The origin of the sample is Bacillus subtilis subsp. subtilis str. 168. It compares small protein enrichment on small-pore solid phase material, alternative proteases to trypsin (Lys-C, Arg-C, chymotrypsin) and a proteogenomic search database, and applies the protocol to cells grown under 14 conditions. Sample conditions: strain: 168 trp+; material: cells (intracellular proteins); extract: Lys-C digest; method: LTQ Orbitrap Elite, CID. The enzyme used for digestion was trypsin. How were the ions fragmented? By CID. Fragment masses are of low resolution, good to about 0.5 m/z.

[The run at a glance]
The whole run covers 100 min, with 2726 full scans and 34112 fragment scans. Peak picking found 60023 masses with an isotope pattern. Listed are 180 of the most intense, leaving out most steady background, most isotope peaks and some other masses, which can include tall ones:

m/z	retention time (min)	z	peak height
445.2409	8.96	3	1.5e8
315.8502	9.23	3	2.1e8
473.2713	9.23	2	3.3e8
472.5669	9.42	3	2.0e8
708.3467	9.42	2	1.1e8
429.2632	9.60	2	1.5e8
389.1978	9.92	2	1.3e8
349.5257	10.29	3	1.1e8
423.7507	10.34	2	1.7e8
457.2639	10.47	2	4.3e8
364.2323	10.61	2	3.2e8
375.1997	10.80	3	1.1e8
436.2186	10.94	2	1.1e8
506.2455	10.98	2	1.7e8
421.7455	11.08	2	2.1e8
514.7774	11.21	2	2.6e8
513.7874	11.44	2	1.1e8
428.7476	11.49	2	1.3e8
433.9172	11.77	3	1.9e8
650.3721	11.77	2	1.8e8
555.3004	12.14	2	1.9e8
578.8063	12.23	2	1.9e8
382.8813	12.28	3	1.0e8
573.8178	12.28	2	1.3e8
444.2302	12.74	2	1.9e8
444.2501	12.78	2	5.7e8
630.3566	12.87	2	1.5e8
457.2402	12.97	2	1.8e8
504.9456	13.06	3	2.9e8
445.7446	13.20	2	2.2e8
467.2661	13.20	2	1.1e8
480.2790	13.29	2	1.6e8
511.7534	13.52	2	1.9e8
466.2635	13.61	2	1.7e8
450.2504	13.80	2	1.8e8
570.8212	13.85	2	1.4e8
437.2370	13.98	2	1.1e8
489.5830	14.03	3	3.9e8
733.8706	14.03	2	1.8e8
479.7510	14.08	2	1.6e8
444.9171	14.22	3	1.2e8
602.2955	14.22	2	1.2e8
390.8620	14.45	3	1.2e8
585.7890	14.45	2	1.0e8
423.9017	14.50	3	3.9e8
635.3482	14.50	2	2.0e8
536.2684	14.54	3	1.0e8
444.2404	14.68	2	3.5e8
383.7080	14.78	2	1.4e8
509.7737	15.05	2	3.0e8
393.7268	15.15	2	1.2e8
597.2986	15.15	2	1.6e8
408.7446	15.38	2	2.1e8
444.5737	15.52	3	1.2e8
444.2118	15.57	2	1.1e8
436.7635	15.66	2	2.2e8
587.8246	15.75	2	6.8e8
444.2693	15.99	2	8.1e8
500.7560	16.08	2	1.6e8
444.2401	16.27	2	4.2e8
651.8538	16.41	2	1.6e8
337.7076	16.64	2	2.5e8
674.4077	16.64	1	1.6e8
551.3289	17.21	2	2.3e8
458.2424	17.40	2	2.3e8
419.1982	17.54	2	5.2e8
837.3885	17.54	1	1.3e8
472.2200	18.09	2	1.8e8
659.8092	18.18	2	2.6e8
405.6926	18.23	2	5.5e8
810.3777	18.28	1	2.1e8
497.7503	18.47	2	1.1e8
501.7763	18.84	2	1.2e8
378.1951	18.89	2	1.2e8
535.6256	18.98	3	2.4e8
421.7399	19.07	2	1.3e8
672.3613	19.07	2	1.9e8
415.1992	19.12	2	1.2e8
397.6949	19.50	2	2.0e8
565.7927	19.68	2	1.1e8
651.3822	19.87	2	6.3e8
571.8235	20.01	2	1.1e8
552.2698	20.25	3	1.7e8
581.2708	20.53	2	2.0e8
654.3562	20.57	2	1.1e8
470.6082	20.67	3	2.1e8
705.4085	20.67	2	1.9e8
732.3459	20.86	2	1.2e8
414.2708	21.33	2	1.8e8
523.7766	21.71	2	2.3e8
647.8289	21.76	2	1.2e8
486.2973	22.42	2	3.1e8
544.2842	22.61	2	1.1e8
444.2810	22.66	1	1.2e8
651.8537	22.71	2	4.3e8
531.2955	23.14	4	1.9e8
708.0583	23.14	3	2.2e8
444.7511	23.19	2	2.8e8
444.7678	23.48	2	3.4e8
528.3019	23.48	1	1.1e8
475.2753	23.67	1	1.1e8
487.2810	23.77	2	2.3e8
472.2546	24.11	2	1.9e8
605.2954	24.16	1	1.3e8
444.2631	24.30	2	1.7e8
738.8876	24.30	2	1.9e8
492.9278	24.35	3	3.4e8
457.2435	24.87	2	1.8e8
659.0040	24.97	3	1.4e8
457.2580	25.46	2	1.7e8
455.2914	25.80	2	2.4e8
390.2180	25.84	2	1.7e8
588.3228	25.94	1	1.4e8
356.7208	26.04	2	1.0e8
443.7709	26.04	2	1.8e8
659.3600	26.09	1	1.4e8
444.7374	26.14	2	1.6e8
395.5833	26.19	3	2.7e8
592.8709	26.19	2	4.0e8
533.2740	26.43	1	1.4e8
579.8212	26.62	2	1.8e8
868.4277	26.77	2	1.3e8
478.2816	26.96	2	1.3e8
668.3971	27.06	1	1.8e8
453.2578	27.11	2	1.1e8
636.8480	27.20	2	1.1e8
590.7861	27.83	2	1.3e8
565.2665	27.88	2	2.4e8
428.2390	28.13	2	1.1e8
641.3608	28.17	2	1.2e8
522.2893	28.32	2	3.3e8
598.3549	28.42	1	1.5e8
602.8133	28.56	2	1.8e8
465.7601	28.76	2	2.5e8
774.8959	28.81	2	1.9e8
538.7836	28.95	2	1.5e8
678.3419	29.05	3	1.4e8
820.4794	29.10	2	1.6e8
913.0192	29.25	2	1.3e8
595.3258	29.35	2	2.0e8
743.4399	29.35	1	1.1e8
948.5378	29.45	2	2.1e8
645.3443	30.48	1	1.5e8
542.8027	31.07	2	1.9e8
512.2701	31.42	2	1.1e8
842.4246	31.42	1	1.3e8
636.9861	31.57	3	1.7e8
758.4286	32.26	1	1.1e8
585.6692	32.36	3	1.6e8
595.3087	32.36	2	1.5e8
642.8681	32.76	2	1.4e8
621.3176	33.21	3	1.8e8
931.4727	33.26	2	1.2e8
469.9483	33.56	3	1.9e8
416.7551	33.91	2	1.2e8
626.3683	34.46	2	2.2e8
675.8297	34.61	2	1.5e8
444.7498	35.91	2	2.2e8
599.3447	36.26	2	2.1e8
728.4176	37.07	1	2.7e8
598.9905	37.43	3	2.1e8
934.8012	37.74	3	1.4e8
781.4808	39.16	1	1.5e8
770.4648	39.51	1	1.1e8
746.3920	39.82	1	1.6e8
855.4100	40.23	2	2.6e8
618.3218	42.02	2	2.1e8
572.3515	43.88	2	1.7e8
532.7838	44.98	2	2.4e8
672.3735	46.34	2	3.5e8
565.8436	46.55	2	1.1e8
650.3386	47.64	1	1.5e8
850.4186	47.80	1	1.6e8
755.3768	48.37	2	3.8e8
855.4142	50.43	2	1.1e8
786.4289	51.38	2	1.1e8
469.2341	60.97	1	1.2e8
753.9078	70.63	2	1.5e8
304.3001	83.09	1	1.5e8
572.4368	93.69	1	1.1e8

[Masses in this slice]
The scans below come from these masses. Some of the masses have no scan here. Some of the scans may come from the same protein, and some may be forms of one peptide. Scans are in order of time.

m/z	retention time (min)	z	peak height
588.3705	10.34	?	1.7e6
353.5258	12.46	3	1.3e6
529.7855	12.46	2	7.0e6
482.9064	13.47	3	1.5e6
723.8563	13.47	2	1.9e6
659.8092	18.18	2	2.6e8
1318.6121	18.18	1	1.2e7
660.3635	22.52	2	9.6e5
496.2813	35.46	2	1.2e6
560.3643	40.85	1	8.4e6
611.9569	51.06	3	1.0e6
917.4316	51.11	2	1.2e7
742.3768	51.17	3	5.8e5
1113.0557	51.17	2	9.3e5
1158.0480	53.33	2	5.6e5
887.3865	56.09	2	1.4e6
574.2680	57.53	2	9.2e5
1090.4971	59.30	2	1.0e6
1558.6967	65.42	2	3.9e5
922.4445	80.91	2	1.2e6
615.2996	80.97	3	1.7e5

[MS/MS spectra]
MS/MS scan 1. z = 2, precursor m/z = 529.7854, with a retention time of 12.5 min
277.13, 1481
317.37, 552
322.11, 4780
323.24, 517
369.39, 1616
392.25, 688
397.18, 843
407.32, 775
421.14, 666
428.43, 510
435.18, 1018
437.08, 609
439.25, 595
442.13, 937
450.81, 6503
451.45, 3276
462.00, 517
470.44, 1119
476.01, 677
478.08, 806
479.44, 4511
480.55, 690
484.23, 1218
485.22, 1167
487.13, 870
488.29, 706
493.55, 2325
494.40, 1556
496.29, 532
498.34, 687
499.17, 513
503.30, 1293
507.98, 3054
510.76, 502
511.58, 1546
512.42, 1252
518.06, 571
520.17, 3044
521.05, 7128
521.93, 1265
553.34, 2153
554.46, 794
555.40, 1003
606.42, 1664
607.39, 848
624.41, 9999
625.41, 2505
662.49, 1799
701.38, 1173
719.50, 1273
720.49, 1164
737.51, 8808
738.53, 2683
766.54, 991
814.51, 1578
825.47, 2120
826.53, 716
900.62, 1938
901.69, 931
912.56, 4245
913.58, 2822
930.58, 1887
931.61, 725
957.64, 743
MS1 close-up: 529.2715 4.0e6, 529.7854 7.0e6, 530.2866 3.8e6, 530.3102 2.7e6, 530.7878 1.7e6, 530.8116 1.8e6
Likeliest peptide: TGYLARYSK (confidence 99%)
Fragment annotation:
ion	m/z
b3	322.11
y6 2+	369.39
y3	397.18
a4	407.32
b4	435.18
y7 2+	450.81
y8 2+	479.44
p-H2O 2+	521.05
y4	553.34
y4 isotope	554.46
y5-H2O	606.42
y5	624.41
y5 isotope	625.41
b6	662.49
y6-H2O	719.50
y6	737.51
y6 isotope	738.53
b7	825.47
b7 isotope	826.53
y7	900.62
y7 isotope	901.69
b8	912.56
b8 isotope	913.58
y8	957.64

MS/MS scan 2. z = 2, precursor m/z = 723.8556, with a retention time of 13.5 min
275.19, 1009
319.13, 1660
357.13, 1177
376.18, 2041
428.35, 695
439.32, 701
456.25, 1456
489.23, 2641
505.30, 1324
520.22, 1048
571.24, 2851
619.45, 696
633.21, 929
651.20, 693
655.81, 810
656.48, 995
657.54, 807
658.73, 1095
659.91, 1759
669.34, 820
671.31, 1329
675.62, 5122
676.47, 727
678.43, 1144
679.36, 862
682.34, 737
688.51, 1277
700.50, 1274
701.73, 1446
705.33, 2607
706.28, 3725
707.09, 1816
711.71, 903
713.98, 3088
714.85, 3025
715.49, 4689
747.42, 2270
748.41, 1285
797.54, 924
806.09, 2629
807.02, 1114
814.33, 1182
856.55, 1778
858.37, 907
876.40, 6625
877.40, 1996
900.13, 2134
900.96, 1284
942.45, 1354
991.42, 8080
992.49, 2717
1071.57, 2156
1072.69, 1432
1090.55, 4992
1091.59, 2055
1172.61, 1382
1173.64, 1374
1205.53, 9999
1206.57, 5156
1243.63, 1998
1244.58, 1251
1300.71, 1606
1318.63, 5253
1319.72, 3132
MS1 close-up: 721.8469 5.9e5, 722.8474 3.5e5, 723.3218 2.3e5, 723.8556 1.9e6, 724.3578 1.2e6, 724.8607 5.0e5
Likeliest peptide: KIDVDENQETAGK (confidence 99%)
Fragment annotation:
ion	m/z
y3	275.19
b3	357.13
y4	376.18
a4	428.35
b4-NH3	439.32
b4	456.25
y5	505.30
b5	571.24
y6	633.21
y12 2+	659.91
b6-H2O	682.34
b6	700.50
y7	747.42
y7 isotope	748.41
b7	814.33
y8-H2O	858.37
y8	876.40
y8 isotope	877.40
b8	942.45
y9	991.42
y9 isotope	992.49
b9	1071.57
b9 isotope	1072.69
y10	1090.55
y10 isotope	1091.59
b10	1172.61
y11	1205.53
y11 isotope	1206.57
b11	1243.63
b11 isotope	1244.58
y12	1318.63
y12 isotope	1319.72

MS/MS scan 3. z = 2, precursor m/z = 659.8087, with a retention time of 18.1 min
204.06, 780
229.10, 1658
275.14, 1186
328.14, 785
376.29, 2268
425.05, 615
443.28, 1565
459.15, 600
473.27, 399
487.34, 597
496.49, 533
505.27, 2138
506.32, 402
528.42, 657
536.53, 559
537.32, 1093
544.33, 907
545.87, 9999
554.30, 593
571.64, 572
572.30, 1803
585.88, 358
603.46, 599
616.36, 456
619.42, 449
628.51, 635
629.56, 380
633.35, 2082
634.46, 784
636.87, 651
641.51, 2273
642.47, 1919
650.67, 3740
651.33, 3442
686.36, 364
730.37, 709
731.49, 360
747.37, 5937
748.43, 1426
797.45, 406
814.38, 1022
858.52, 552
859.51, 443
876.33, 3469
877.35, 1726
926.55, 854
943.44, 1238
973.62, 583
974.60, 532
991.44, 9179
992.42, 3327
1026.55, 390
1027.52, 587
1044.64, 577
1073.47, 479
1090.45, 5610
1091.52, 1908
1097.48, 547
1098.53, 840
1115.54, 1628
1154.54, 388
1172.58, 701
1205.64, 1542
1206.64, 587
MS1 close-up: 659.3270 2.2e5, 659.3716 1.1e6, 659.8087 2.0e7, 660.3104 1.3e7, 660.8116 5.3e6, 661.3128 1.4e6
Compared with scan 2, the neutral mass is about 128.09 Da lighter. The peaks in common include scan 2's y4, y5, y6, y7, y8, y9, y10 and y11. Shifted by that mass: scan 2's b3 to 229.10 (b2 here), b4 to 328.14 (b3 here), b5 to 443.28 (b4 here), b6 to 572.30 (b5 here), b7 to 686.36 (b6 here).
Likeliest peptide: IDVDENQETAGK (confidence 99%)
Fragment annotation:
ion	m/z
y2	204.06
b2	229.10
y3	275.14
b3	328.14
y4	376.29
b4	443.28
y5	505.27
y5 isotope	506.32
a5	544.33
y10 2+	545.87
b5-H2O	554.30
b5	572.30
y11 2+	603.46
y6-NH3	616.36
y6	633.35
y6 isotope	634.46
p-H2O 2+	650.67
b6	686.36
y7-NH3	730.37
y7-NH3 isotope	731.49
y7	747.37
y7 isotope	748.43
b7-NH3	797.45
b7	814.38
y8-H2O	858.52
y8	876.33
y8 isotope	877.35
b8	943.44
y9	991.44
y9 isotope	992.42
b9-H2O	1026.55
b9-NH3	1027.52
y10-NH3	1073.47
y10	1090.45
y10 isotope	1091.52
b10-H2O	1097.48
b10-NH3	1098.53
b10	1115.54
b11-H2O	1154.54
b11	1172.58
y11	1205.64
y11 isotope	1206.64

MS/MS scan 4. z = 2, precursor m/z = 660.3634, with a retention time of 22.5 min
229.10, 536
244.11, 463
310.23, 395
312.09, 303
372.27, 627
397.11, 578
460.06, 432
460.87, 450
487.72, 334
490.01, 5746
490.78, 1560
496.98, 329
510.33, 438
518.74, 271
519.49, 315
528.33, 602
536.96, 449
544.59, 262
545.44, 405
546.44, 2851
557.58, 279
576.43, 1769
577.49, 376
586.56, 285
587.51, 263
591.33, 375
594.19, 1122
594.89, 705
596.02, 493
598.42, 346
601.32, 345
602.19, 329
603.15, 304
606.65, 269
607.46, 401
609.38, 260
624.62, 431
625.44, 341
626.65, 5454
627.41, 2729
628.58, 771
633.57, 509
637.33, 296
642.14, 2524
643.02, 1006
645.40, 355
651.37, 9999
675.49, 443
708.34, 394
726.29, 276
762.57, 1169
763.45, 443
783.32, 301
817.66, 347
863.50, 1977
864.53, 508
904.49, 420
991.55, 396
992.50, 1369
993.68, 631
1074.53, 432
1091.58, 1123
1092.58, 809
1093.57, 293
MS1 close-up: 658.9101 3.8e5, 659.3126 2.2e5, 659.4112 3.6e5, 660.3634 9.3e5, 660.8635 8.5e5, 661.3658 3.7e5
Likeliest peptide: EVVETSVGFKPK (confidence 99%)
Fragment annotation:
ion	m/z
b2	229.10
y2	244.11
b3-H2O	310.23
y3	372.27
y10 2+	546.44
y5	576.43
y5 isotope	577.49
b6	645.40
p-H2O 2+	651.37
y6	675.49
b7-H2O	726.29
y7	762.57
y7 isotope	763.45
b8-H2O	783.32
y8	863.50
y8 isotope	864.53
y9	992.50
y9 isotope	993.68
y10-NH3	1074.53
y10	1091.58
y10 isotope	1092.58

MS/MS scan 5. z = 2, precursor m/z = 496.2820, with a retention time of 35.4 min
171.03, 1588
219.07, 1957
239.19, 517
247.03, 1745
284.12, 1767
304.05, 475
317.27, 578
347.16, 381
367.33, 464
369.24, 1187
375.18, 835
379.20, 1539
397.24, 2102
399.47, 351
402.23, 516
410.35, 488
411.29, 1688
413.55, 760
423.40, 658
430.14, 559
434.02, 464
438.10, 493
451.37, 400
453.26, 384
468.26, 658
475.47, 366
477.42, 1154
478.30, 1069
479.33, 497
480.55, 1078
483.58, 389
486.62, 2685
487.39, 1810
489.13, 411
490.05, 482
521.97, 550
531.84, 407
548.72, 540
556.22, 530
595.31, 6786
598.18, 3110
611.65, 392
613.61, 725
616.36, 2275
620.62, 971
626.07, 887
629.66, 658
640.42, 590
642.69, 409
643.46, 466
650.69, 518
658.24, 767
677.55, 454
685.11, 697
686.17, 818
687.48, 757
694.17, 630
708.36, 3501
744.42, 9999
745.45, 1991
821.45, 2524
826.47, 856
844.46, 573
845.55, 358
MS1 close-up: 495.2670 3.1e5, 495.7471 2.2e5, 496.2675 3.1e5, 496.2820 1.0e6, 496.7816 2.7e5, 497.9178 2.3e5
Likeliest peptide: VALITDGRF (confidence 98%)
Fragment annotation:
ion	m/z
b2	171.03
b3	284.12
a4	369.24
y3	379.20
b4	397.24
y7 2+	411.29
y5	595.31
y6	708.36
y7	821.45
b8	826.47

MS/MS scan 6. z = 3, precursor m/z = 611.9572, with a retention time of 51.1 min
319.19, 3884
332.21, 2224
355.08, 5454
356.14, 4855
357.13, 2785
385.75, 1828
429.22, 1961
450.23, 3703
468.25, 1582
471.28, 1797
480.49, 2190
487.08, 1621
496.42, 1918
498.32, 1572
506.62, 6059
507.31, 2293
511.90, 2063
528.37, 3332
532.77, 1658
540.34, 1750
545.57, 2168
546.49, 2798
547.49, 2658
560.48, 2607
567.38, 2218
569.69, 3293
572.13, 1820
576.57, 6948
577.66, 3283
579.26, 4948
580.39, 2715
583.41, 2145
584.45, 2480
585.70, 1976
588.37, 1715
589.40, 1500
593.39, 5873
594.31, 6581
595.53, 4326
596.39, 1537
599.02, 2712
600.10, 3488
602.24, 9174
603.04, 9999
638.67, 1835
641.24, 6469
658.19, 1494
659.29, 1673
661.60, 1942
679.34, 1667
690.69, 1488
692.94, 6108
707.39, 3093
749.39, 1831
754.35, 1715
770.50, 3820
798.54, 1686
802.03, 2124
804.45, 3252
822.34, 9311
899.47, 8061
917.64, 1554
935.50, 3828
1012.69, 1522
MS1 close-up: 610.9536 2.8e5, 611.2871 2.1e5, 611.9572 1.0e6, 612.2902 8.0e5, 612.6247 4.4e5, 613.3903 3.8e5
Likeliest peptide: M[Oxidation]IAPVLEELDQEMGDK (confidence 99%)
Fragment annotation:
ion	m/z
y3	319.19
b3	332.21
b4	429.22
y4	450.23
y8 2+	468.25
b9 2+	506.62
b5	528.37
y9 2+	532.77
y5	579.26
b12 2+	692.94
y6	707.39
b13-H2O 2+	749.39
b7	770.50
y7	822.34
b8	899.47
y8	935.50
b9	1012.69

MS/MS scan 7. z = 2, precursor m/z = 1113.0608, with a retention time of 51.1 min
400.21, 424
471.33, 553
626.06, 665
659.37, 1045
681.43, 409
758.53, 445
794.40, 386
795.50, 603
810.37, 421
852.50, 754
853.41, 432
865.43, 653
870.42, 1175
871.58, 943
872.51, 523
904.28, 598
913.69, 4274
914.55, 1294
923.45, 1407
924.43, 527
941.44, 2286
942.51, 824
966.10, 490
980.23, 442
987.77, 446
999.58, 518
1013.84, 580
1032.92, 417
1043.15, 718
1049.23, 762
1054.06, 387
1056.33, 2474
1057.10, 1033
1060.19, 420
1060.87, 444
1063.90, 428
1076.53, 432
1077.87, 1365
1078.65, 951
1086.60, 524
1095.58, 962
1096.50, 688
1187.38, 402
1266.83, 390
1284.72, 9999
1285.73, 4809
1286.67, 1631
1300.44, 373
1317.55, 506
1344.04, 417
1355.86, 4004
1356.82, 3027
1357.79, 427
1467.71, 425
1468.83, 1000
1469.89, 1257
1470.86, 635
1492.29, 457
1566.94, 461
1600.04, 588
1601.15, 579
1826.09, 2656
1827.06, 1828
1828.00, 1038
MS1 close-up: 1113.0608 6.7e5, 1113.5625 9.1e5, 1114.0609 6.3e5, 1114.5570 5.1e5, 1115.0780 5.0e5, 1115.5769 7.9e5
Likeliest peptide: GGPGMPEMLAPTSQIVGMGLGPK (confidence 99%)
Fragment annotation:
ion	m/z
b5	400.21
y5	471.33
y7	659.37
y8	758.53
b9-H2O	852.50
b9-H2O isotope	853.41
b9	870.42
y9	871.58
y9 isotope	872.51
y18 2+	913.69
b10-H2O	923.45
b10	941.44
b10 isotope	942.51
y10	999.58
y21 2+	1056.33
y11	1086.60
y13-H2O	1266.83
y13	1284.72
y13 isotope	1285.73
y14	1355.86
y14 isotope	1356.82
b15	1467.71
y15	1468.83
b16	1566.94
y16	1600.04
y16 isotope	1601.15
y18	1826.09
y18 isotope	1827.06

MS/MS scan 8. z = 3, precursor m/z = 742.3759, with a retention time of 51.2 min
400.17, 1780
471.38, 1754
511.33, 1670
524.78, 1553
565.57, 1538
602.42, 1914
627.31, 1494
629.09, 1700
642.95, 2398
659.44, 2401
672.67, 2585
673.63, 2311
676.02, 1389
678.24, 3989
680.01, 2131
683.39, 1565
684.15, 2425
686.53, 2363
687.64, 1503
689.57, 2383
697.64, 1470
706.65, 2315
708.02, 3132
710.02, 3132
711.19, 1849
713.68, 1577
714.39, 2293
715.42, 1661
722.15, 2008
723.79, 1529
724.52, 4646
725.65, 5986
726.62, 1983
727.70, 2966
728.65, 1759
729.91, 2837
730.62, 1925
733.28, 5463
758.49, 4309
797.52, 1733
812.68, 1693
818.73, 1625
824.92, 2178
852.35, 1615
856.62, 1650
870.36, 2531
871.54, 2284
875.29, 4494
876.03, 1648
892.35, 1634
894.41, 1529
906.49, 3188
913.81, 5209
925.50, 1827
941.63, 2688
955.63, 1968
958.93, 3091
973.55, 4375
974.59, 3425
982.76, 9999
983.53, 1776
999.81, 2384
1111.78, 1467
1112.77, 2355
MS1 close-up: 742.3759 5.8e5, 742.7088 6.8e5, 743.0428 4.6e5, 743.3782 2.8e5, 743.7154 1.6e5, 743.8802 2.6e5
Same neutral mass as scan 7, at another charge and at about the same time. Shared peaks include that scan's b5, b9, b10, y5, y7, y8, y10 and y18 2+.
Likeliest peptide: GGPGMPEMLAPTSQIVGMGLGPK (confidence 90%)
Fragment annotation:
ion	m/z
b5	400.17
y5	471.38
y6	602.42
y13 2+	642.95
y7	659.44
b14 2+ or y14 2+	678.24
b15-H2O 2+	725.65
y8	758.49
b17 2+	812.68
b9-H2O	852.35
b9	870.36
b19 2+	906.49
y18 2+	913.81
b10	941.63
b21-H2O 2+	982.76
y10	999.81

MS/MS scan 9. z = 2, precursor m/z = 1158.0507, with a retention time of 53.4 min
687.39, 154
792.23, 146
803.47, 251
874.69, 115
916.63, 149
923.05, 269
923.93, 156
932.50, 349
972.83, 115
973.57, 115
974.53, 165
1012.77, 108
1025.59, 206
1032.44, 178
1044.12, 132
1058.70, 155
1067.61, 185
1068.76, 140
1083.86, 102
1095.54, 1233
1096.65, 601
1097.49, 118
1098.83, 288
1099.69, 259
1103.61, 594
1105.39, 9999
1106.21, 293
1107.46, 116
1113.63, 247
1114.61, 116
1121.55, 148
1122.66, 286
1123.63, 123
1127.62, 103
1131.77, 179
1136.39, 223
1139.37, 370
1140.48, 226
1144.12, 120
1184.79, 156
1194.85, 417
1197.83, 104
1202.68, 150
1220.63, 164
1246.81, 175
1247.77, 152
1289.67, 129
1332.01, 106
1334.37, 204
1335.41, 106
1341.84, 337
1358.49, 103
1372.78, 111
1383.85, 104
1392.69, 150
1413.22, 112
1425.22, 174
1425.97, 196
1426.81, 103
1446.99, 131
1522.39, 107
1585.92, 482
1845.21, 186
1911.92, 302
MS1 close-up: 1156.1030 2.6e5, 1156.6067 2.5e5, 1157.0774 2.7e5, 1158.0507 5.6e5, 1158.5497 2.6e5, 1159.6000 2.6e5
Likeliest peptide: AIDESTIDEFVYENE[Carbamidomethyl]GVSLK (confidence 25%)
Fragment annotation:
ion	m/z
y7	803.47
y8	932.50
y9	1095.54
y9 isotope	1096.65
b10-H2O	1103.61
y19-H2O 2+	1113.63
y19 2+	1122.66
y10	1194.85
y11	1341.84
y13	1585.92

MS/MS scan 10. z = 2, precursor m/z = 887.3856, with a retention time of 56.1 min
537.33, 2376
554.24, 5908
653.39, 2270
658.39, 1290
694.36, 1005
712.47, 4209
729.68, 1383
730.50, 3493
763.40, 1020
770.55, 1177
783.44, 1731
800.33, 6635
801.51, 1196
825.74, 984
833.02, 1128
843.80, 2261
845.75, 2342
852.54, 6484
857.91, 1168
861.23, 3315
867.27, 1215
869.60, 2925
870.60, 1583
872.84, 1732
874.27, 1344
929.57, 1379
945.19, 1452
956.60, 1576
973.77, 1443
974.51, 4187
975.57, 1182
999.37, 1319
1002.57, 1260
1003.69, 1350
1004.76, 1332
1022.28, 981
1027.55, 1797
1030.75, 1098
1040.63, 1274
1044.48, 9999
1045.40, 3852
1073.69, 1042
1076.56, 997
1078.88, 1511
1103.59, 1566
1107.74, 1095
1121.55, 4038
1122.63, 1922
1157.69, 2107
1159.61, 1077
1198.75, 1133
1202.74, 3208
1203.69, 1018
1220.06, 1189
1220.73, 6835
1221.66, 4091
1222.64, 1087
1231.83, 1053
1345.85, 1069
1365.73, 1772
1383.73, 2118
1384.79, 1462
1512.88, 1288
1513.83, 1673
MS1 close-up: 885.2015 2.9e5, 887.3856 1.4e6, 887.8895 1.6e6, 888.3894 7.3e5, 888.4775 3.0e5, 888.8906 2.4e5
Likeliest peptide: AIDESTIDEFVYENE (confidence 99%)
Fragment annotation:
ion	m/z
y4	554.24
y5	653.39
b7-H2O	712.47
b7	730.50
y6-NH3	783.44
y6	800.33
y6 isotope	801.51
y7	929.57
b9-H2O	956.60
b9	974.51
b9 isotope	975.57
y8	1044.48
y8 isotope	1045.40
b10-H2O	1103.59
b10	1121.55
b10 isotope	1122.63
y9	1157.69
b11-H2O	1202.74
b11-H2O isotope	1203.69
b11	1220.73
b11 isotope	1221.66
b12-H2O	1365.73
b12	1383.73
b12 isotope	1384.79
b13	1512.88

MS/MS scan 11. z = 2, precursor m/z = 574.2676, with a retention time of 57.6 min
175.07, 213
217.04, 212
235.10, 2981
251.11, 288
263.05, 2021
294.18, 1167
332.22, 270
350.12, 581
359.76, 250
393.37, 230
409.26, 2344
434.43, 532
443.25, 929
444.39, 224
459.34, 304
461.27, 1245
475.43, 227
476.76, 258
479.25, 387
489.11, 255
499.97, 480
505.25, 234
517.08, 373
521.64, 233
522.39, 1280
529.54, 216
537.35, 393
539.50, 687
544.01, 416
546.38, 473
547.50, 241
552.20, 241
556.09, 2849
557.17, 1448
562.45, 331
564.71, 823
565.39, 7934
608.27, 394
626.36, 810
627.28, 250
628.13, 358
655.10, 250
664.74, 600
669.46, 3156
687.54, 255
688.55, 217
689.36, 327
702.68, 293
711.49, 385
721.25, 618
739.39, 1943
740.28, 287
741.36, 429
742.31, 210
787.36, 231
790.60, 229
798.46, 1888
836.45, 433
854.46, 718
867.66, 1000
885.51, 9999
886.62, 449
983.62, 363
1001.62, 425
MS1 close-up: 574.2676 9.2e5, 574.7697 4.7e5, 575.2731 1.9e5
Likeliest peptide: DFSEFLDFK (confidence 99%)
Fragment annotation:
ion	m/z
a2	235.10
b2	263.05
y2	294.18
b3-H2O	332.22
b3	350.12
y3	409.26
y7 2+	443.25
b4-H2O	461.27
b4	479.25
y4	522.39
p-H2O 2+	565.39
b5-H2O	608.27
b5	626.36
b5 isotope	627.28
y5	669.46
b6	739.39
b6 isotope	740.28
y6	798.46
b7-H2O	836.45
b7	854.46
y7	885.51
y7 isotope	886.62
b8	1001.62

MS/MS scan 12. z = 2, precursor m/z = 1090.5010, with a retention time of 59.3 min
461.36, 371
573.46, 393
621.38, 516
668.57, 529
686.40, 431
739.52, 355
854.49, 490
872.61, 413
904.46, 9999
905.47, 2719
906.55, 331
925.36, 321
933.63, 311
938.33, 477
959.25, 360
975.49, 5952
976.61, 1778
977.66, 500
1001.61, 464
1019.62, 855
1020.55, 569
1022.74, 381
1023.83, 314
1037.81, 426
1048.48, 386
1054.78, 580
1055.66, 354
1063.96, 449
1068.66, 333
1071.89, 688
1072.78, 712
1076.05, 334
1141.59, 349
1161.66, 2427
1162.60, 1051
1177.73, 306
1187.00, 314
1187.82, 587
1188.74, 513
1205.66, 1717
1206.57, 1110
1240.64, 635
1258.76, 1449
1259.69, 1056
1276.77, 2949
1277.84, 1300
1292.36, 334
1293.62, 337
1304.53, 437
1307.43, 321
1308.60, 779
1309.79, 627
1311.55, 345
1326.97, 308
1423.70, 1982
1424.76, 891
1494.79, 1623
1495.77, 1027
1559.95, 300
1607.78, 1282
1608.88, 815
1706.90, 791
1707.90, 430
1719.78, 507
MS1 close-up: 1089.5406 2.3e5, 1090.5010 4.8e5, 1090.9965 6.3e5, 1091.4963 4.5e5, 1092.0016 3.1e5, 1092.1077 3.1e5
Likeliest peptide: TSEGVVLADFWAPWC[Carbamidomethyl]GPC[Carbamidomethyl]K (confidence 99%)
Fragment annotation:
ion	m/z
y4	461.36
b6	573.46
y5	621.38
b7-H2O	668.57
b7	686.40
b8-H2O	739.52
b9-H2O	854.49
b9	872.61
y7	904.46
y7 isotope	905.47
y8	975.49
y8 isotope	976.61
b10-H2O	1001.61
b10	1019.62
b10 isotope	1020.55
y9	1161.66
y9 isotope	1162.60
a11	1177.73
b11	1205.66
b11 isotope	1206.57
b12-H2O	1258.76
b12-H2O isotope	1259.69
b12	1276.77
b12 isotope	1277.84
y10	1308.60
y10 isotope	1309.79
y11	1423.70
y11 isotope	1424.76
y12	1494.79
y12 isotope	1495.77
b14	1559.95
y13	1607.78
y13 isotope	1608.88
y14	1706.90
y14 isotope	1707.90
b15	1719.78

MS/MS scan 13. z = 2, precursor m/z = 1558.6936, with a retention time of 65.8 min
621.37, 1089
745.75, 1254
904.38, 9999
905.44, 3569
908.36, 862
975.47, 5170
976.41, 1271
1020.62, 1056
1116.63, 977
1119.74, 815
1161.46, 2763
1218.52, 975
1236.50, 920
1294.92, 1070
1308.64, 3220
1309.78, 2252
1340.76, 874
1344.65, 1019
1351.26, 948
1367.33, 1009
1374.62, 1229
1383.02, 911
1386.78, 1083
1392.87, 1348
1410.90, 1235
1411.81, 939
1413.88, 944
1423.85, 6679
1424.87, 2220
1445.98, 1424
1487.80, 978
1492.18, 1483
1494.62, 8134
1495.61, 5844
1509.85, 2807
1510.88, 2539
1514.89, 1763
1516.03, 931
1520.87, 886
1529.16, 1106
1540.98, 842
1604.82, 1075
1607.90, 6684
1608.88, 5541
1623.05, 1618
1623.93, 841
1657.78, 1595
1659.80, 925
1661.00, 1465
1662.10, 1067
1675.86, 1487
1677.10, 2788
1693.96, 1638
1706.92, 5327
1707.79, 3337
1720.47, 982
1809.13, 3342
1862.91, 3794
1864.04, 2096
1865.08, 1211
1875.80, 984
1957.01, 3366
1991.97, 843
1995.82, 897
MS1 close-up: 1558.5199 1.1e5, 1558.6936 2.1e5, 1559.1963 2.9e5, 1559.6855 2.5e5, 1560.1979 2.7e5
Compared with scan 12, the neutral mass is about 936.39 Da heavier. Shared peaks include that scan's y7, y8, y9, y10, y11, y12, y13 and y14. Moved by the same mass: that scan's b6 to 1509.85 (b15 here), b7 to 1623.05 (b16 here), b9 to 1809.13 (b18 here).
Likeliest peptide: ATDQSFSAETSEGVVLADFWAPWC[Carbamidomethyl]GPC[Carbamidomethyl]K (confidence 90%)
Fragment annotation:
ion	m/z
y5	621.37
y7	904.38
y7 isotope	905.44
y8	975.47
y8 isotope	976.41
b10-H2O	1020.62
y9	1161.46
b12-H2O	1236.50
y10	1308.64
y10 isotope	1309.78
y24 2+	1351.26
b14	1410.90
b14 isotope	1411.81
y11	1423.85
y11 isotope	1424.87
y12	1494.62
y12 isotope	1495.61
b15	1509.85
b15 isotope	1510.88
b16-H2O	1604.82
y13	1607.90
y13 isotope	1608.88
b16	1623.05
b16 isotope	1623.93
b17-H2O	1675.86
b17	1693.96
y14	1706.92
y14 isotope	1707.79
b18	1809.13
y16	1862.91
y16 isotope	1864.04
y17	1991.97

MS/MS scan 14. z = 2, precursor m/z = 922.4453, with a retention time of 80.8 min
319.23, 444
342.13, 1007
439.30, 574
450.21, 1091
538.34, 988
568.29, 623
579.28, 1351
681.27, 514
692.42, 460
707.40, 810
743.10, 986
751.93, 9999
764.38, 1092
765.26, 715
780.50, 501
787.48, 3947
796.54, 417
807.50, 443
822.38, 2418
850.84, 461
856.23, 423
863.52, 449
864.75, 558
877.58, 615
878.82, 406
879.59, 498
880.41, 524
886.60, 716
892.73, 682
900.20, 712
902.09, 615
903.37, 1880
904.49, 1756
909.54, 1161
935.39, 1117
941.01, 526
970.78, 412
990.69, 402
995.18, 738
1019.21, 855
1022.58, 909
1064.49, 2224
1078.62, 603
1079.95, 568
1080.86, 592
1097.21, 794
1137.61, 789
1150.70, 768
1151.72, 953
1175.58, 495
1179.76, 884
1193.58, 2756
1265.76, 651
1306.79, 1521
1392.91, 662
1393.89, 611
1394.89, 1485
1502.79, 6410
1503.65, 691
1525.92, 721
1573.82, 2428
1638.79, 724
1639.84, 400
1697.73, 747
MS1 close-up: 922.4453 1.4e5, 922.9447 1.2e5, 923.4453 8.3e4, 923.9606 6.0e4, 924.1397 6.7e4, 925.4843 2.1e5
Against scan 6, this peptide measures about 10.03 Da heavier. The peaks in common include that scan's y3, y4, y5, y6, y7 and y8. Shifted by that mass: that scan's b3 to 342.13, b4 to 439.30, b5 to 538.34, b7 to 780.50, b8 to 909.54.
Likeliest peptide: [Delta:H(2)C(2)]-MIAPVLEELDQEMGDK (confidence 90%)
Fragment annotation:
ion	m/z
y3	319.23
b3	342.13
b4	439.30
y4	450.21
b5	538.34
y5	579.28
y6	707.40
y13-H2O 2+	743.10
y13 2+	751.93
b7	780.50
y14 2+	787.48
y7	822.38
b8	909.54
y8	935.39
b9	1022.58
y9	1064.49
b10	1137.61
y10-H2O	1175.58
y10	1193.58
b11	1265.76
y11	1306.79
b12	1394.89
y13	1502.79
y13 isotope	1503.65
b13	1525.92
y14	1573.82
b15	1697.73

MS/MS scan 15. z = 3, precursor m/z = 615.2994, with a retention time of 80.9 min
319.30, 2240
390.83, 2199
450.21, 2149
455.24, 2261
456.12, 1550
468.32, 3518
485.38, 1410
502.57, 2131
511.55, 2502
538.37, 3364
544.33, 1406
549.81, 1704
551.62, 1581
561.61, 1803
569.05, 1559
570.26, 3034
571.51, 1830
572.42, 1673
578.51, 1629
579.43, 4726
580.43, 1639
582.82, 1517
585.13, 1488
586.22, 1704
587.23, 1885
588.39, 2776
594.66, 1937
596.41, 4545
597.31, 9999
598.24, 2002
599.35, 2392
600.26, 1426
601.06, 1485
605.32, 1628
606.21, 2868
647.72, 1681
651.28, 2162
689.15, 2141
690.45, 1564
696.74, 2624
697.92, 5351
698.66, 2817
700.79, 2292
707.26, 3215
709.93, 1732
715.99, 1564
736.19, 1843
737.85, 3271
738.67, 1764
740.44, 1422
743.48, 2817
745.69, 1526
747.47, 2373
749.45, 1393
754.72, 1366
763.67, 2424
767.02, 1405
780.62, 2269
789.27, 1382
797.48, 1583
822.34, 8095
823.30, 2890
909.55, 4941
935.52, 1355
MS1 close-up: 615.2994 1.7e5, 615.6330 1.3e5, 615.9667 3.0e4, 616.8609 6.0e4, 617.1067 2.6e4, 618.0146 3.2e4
Same neutral mass as scan 14, in a different charge state and at about the same time. The peaks in common include scan 14's b7, b8, y3, y4, y5, y6, y7 and y8.
Likeliest peptide: [Delta:H(2)C(2)]-MIAPVLEELDQEMGDK (confidence 75%)
Fragment annotation:
ion	m/z
y3	319.30
y4	450.21
b8 2+	455.24
y8 2+	468.32
b5	538.37
y5	579.43
y5 isotope	580.43
y10 2+	597.31
b12 2+	697.92
y6	707.26
b13 2+	763.67
b7	780.62
y7	822.34
y7 isotope	823.30
b8	909.55
y8	935.52

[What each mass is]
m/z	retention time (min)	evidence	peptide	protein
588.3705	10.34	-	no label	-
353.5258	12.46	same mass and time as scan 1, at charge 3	TGYLARYSK	ilvD
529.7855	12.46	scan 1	TGYLARYSK	ilvD
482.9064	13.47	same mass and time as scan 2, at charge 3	KIDVDENQETAGK	trxA
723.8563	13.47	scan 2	KIDVDENQETAGK	trxA
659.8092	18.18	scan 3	IDVDENQETAGK	trxA
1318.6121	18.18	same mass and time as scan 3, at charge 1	IDVDENQETAGK	trxA
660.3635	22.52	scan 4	EVVETSVGFKPK	trxA
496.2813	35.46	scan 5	VALITDGRF	ilvD
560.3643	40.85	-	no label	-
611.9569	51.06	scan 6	M[Oxidation]IAPVLEELDQEMGDK	trxA
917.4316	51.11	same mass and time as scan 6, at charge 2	M[Oxidation]IAPVLEELDQEMGDK	trxA
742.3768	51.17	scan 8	GGPGMPEMLAPTSQIVGMGLGPK	ilvD
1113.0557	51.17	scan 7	GGPGMPEMLAPTSQIVGMGLGPK	ilvD
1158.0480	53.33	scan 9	AIDESTIDEFVYENE[Carbamidomethyl]GVSLK (only a guess)	accB, if the peptide is right
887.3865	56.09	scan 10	AIDESTIDEFVYENE	accB
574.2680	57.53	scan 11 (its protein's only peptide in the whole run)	DFSEFLDFK	ytrF (rests on one peptide)
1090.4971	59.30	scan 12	TSEGVVLADFWAPWC[Carbamidomethyl]GPC[Carbamidomethyl]K	trxA
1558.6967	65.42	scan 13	ATDQSFSAETSEGVVLADFWAPWC[Carbamidomethyl]GPC[Carbamidomethyl]K	trxA
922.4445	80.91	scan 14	[Delta:H(2)C(2)]-MIAPVLEELDQEMGDK	trxA
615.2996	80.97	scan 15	[Delta:H(2)C(2)]-MIAPVLEELDQEMGDK (uncertain)	trxA, if the peptide is right

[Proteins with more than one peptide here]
- Scans 1, 5, 7 and 8: 3 peptides of Dihydroxy-acid dehydratase (ilvD, P51785). These scans cover residues 441-472 and 537-545 of its 558 residues.
- Scans 2, 3, 4, 6, 12, 13 and 14: 6 peptides of Thioredoxin (trxA, P14949). These scans cover residues 6-49, 54-66 and 82-93 of its 104 residues. Scan 15 may belong here too.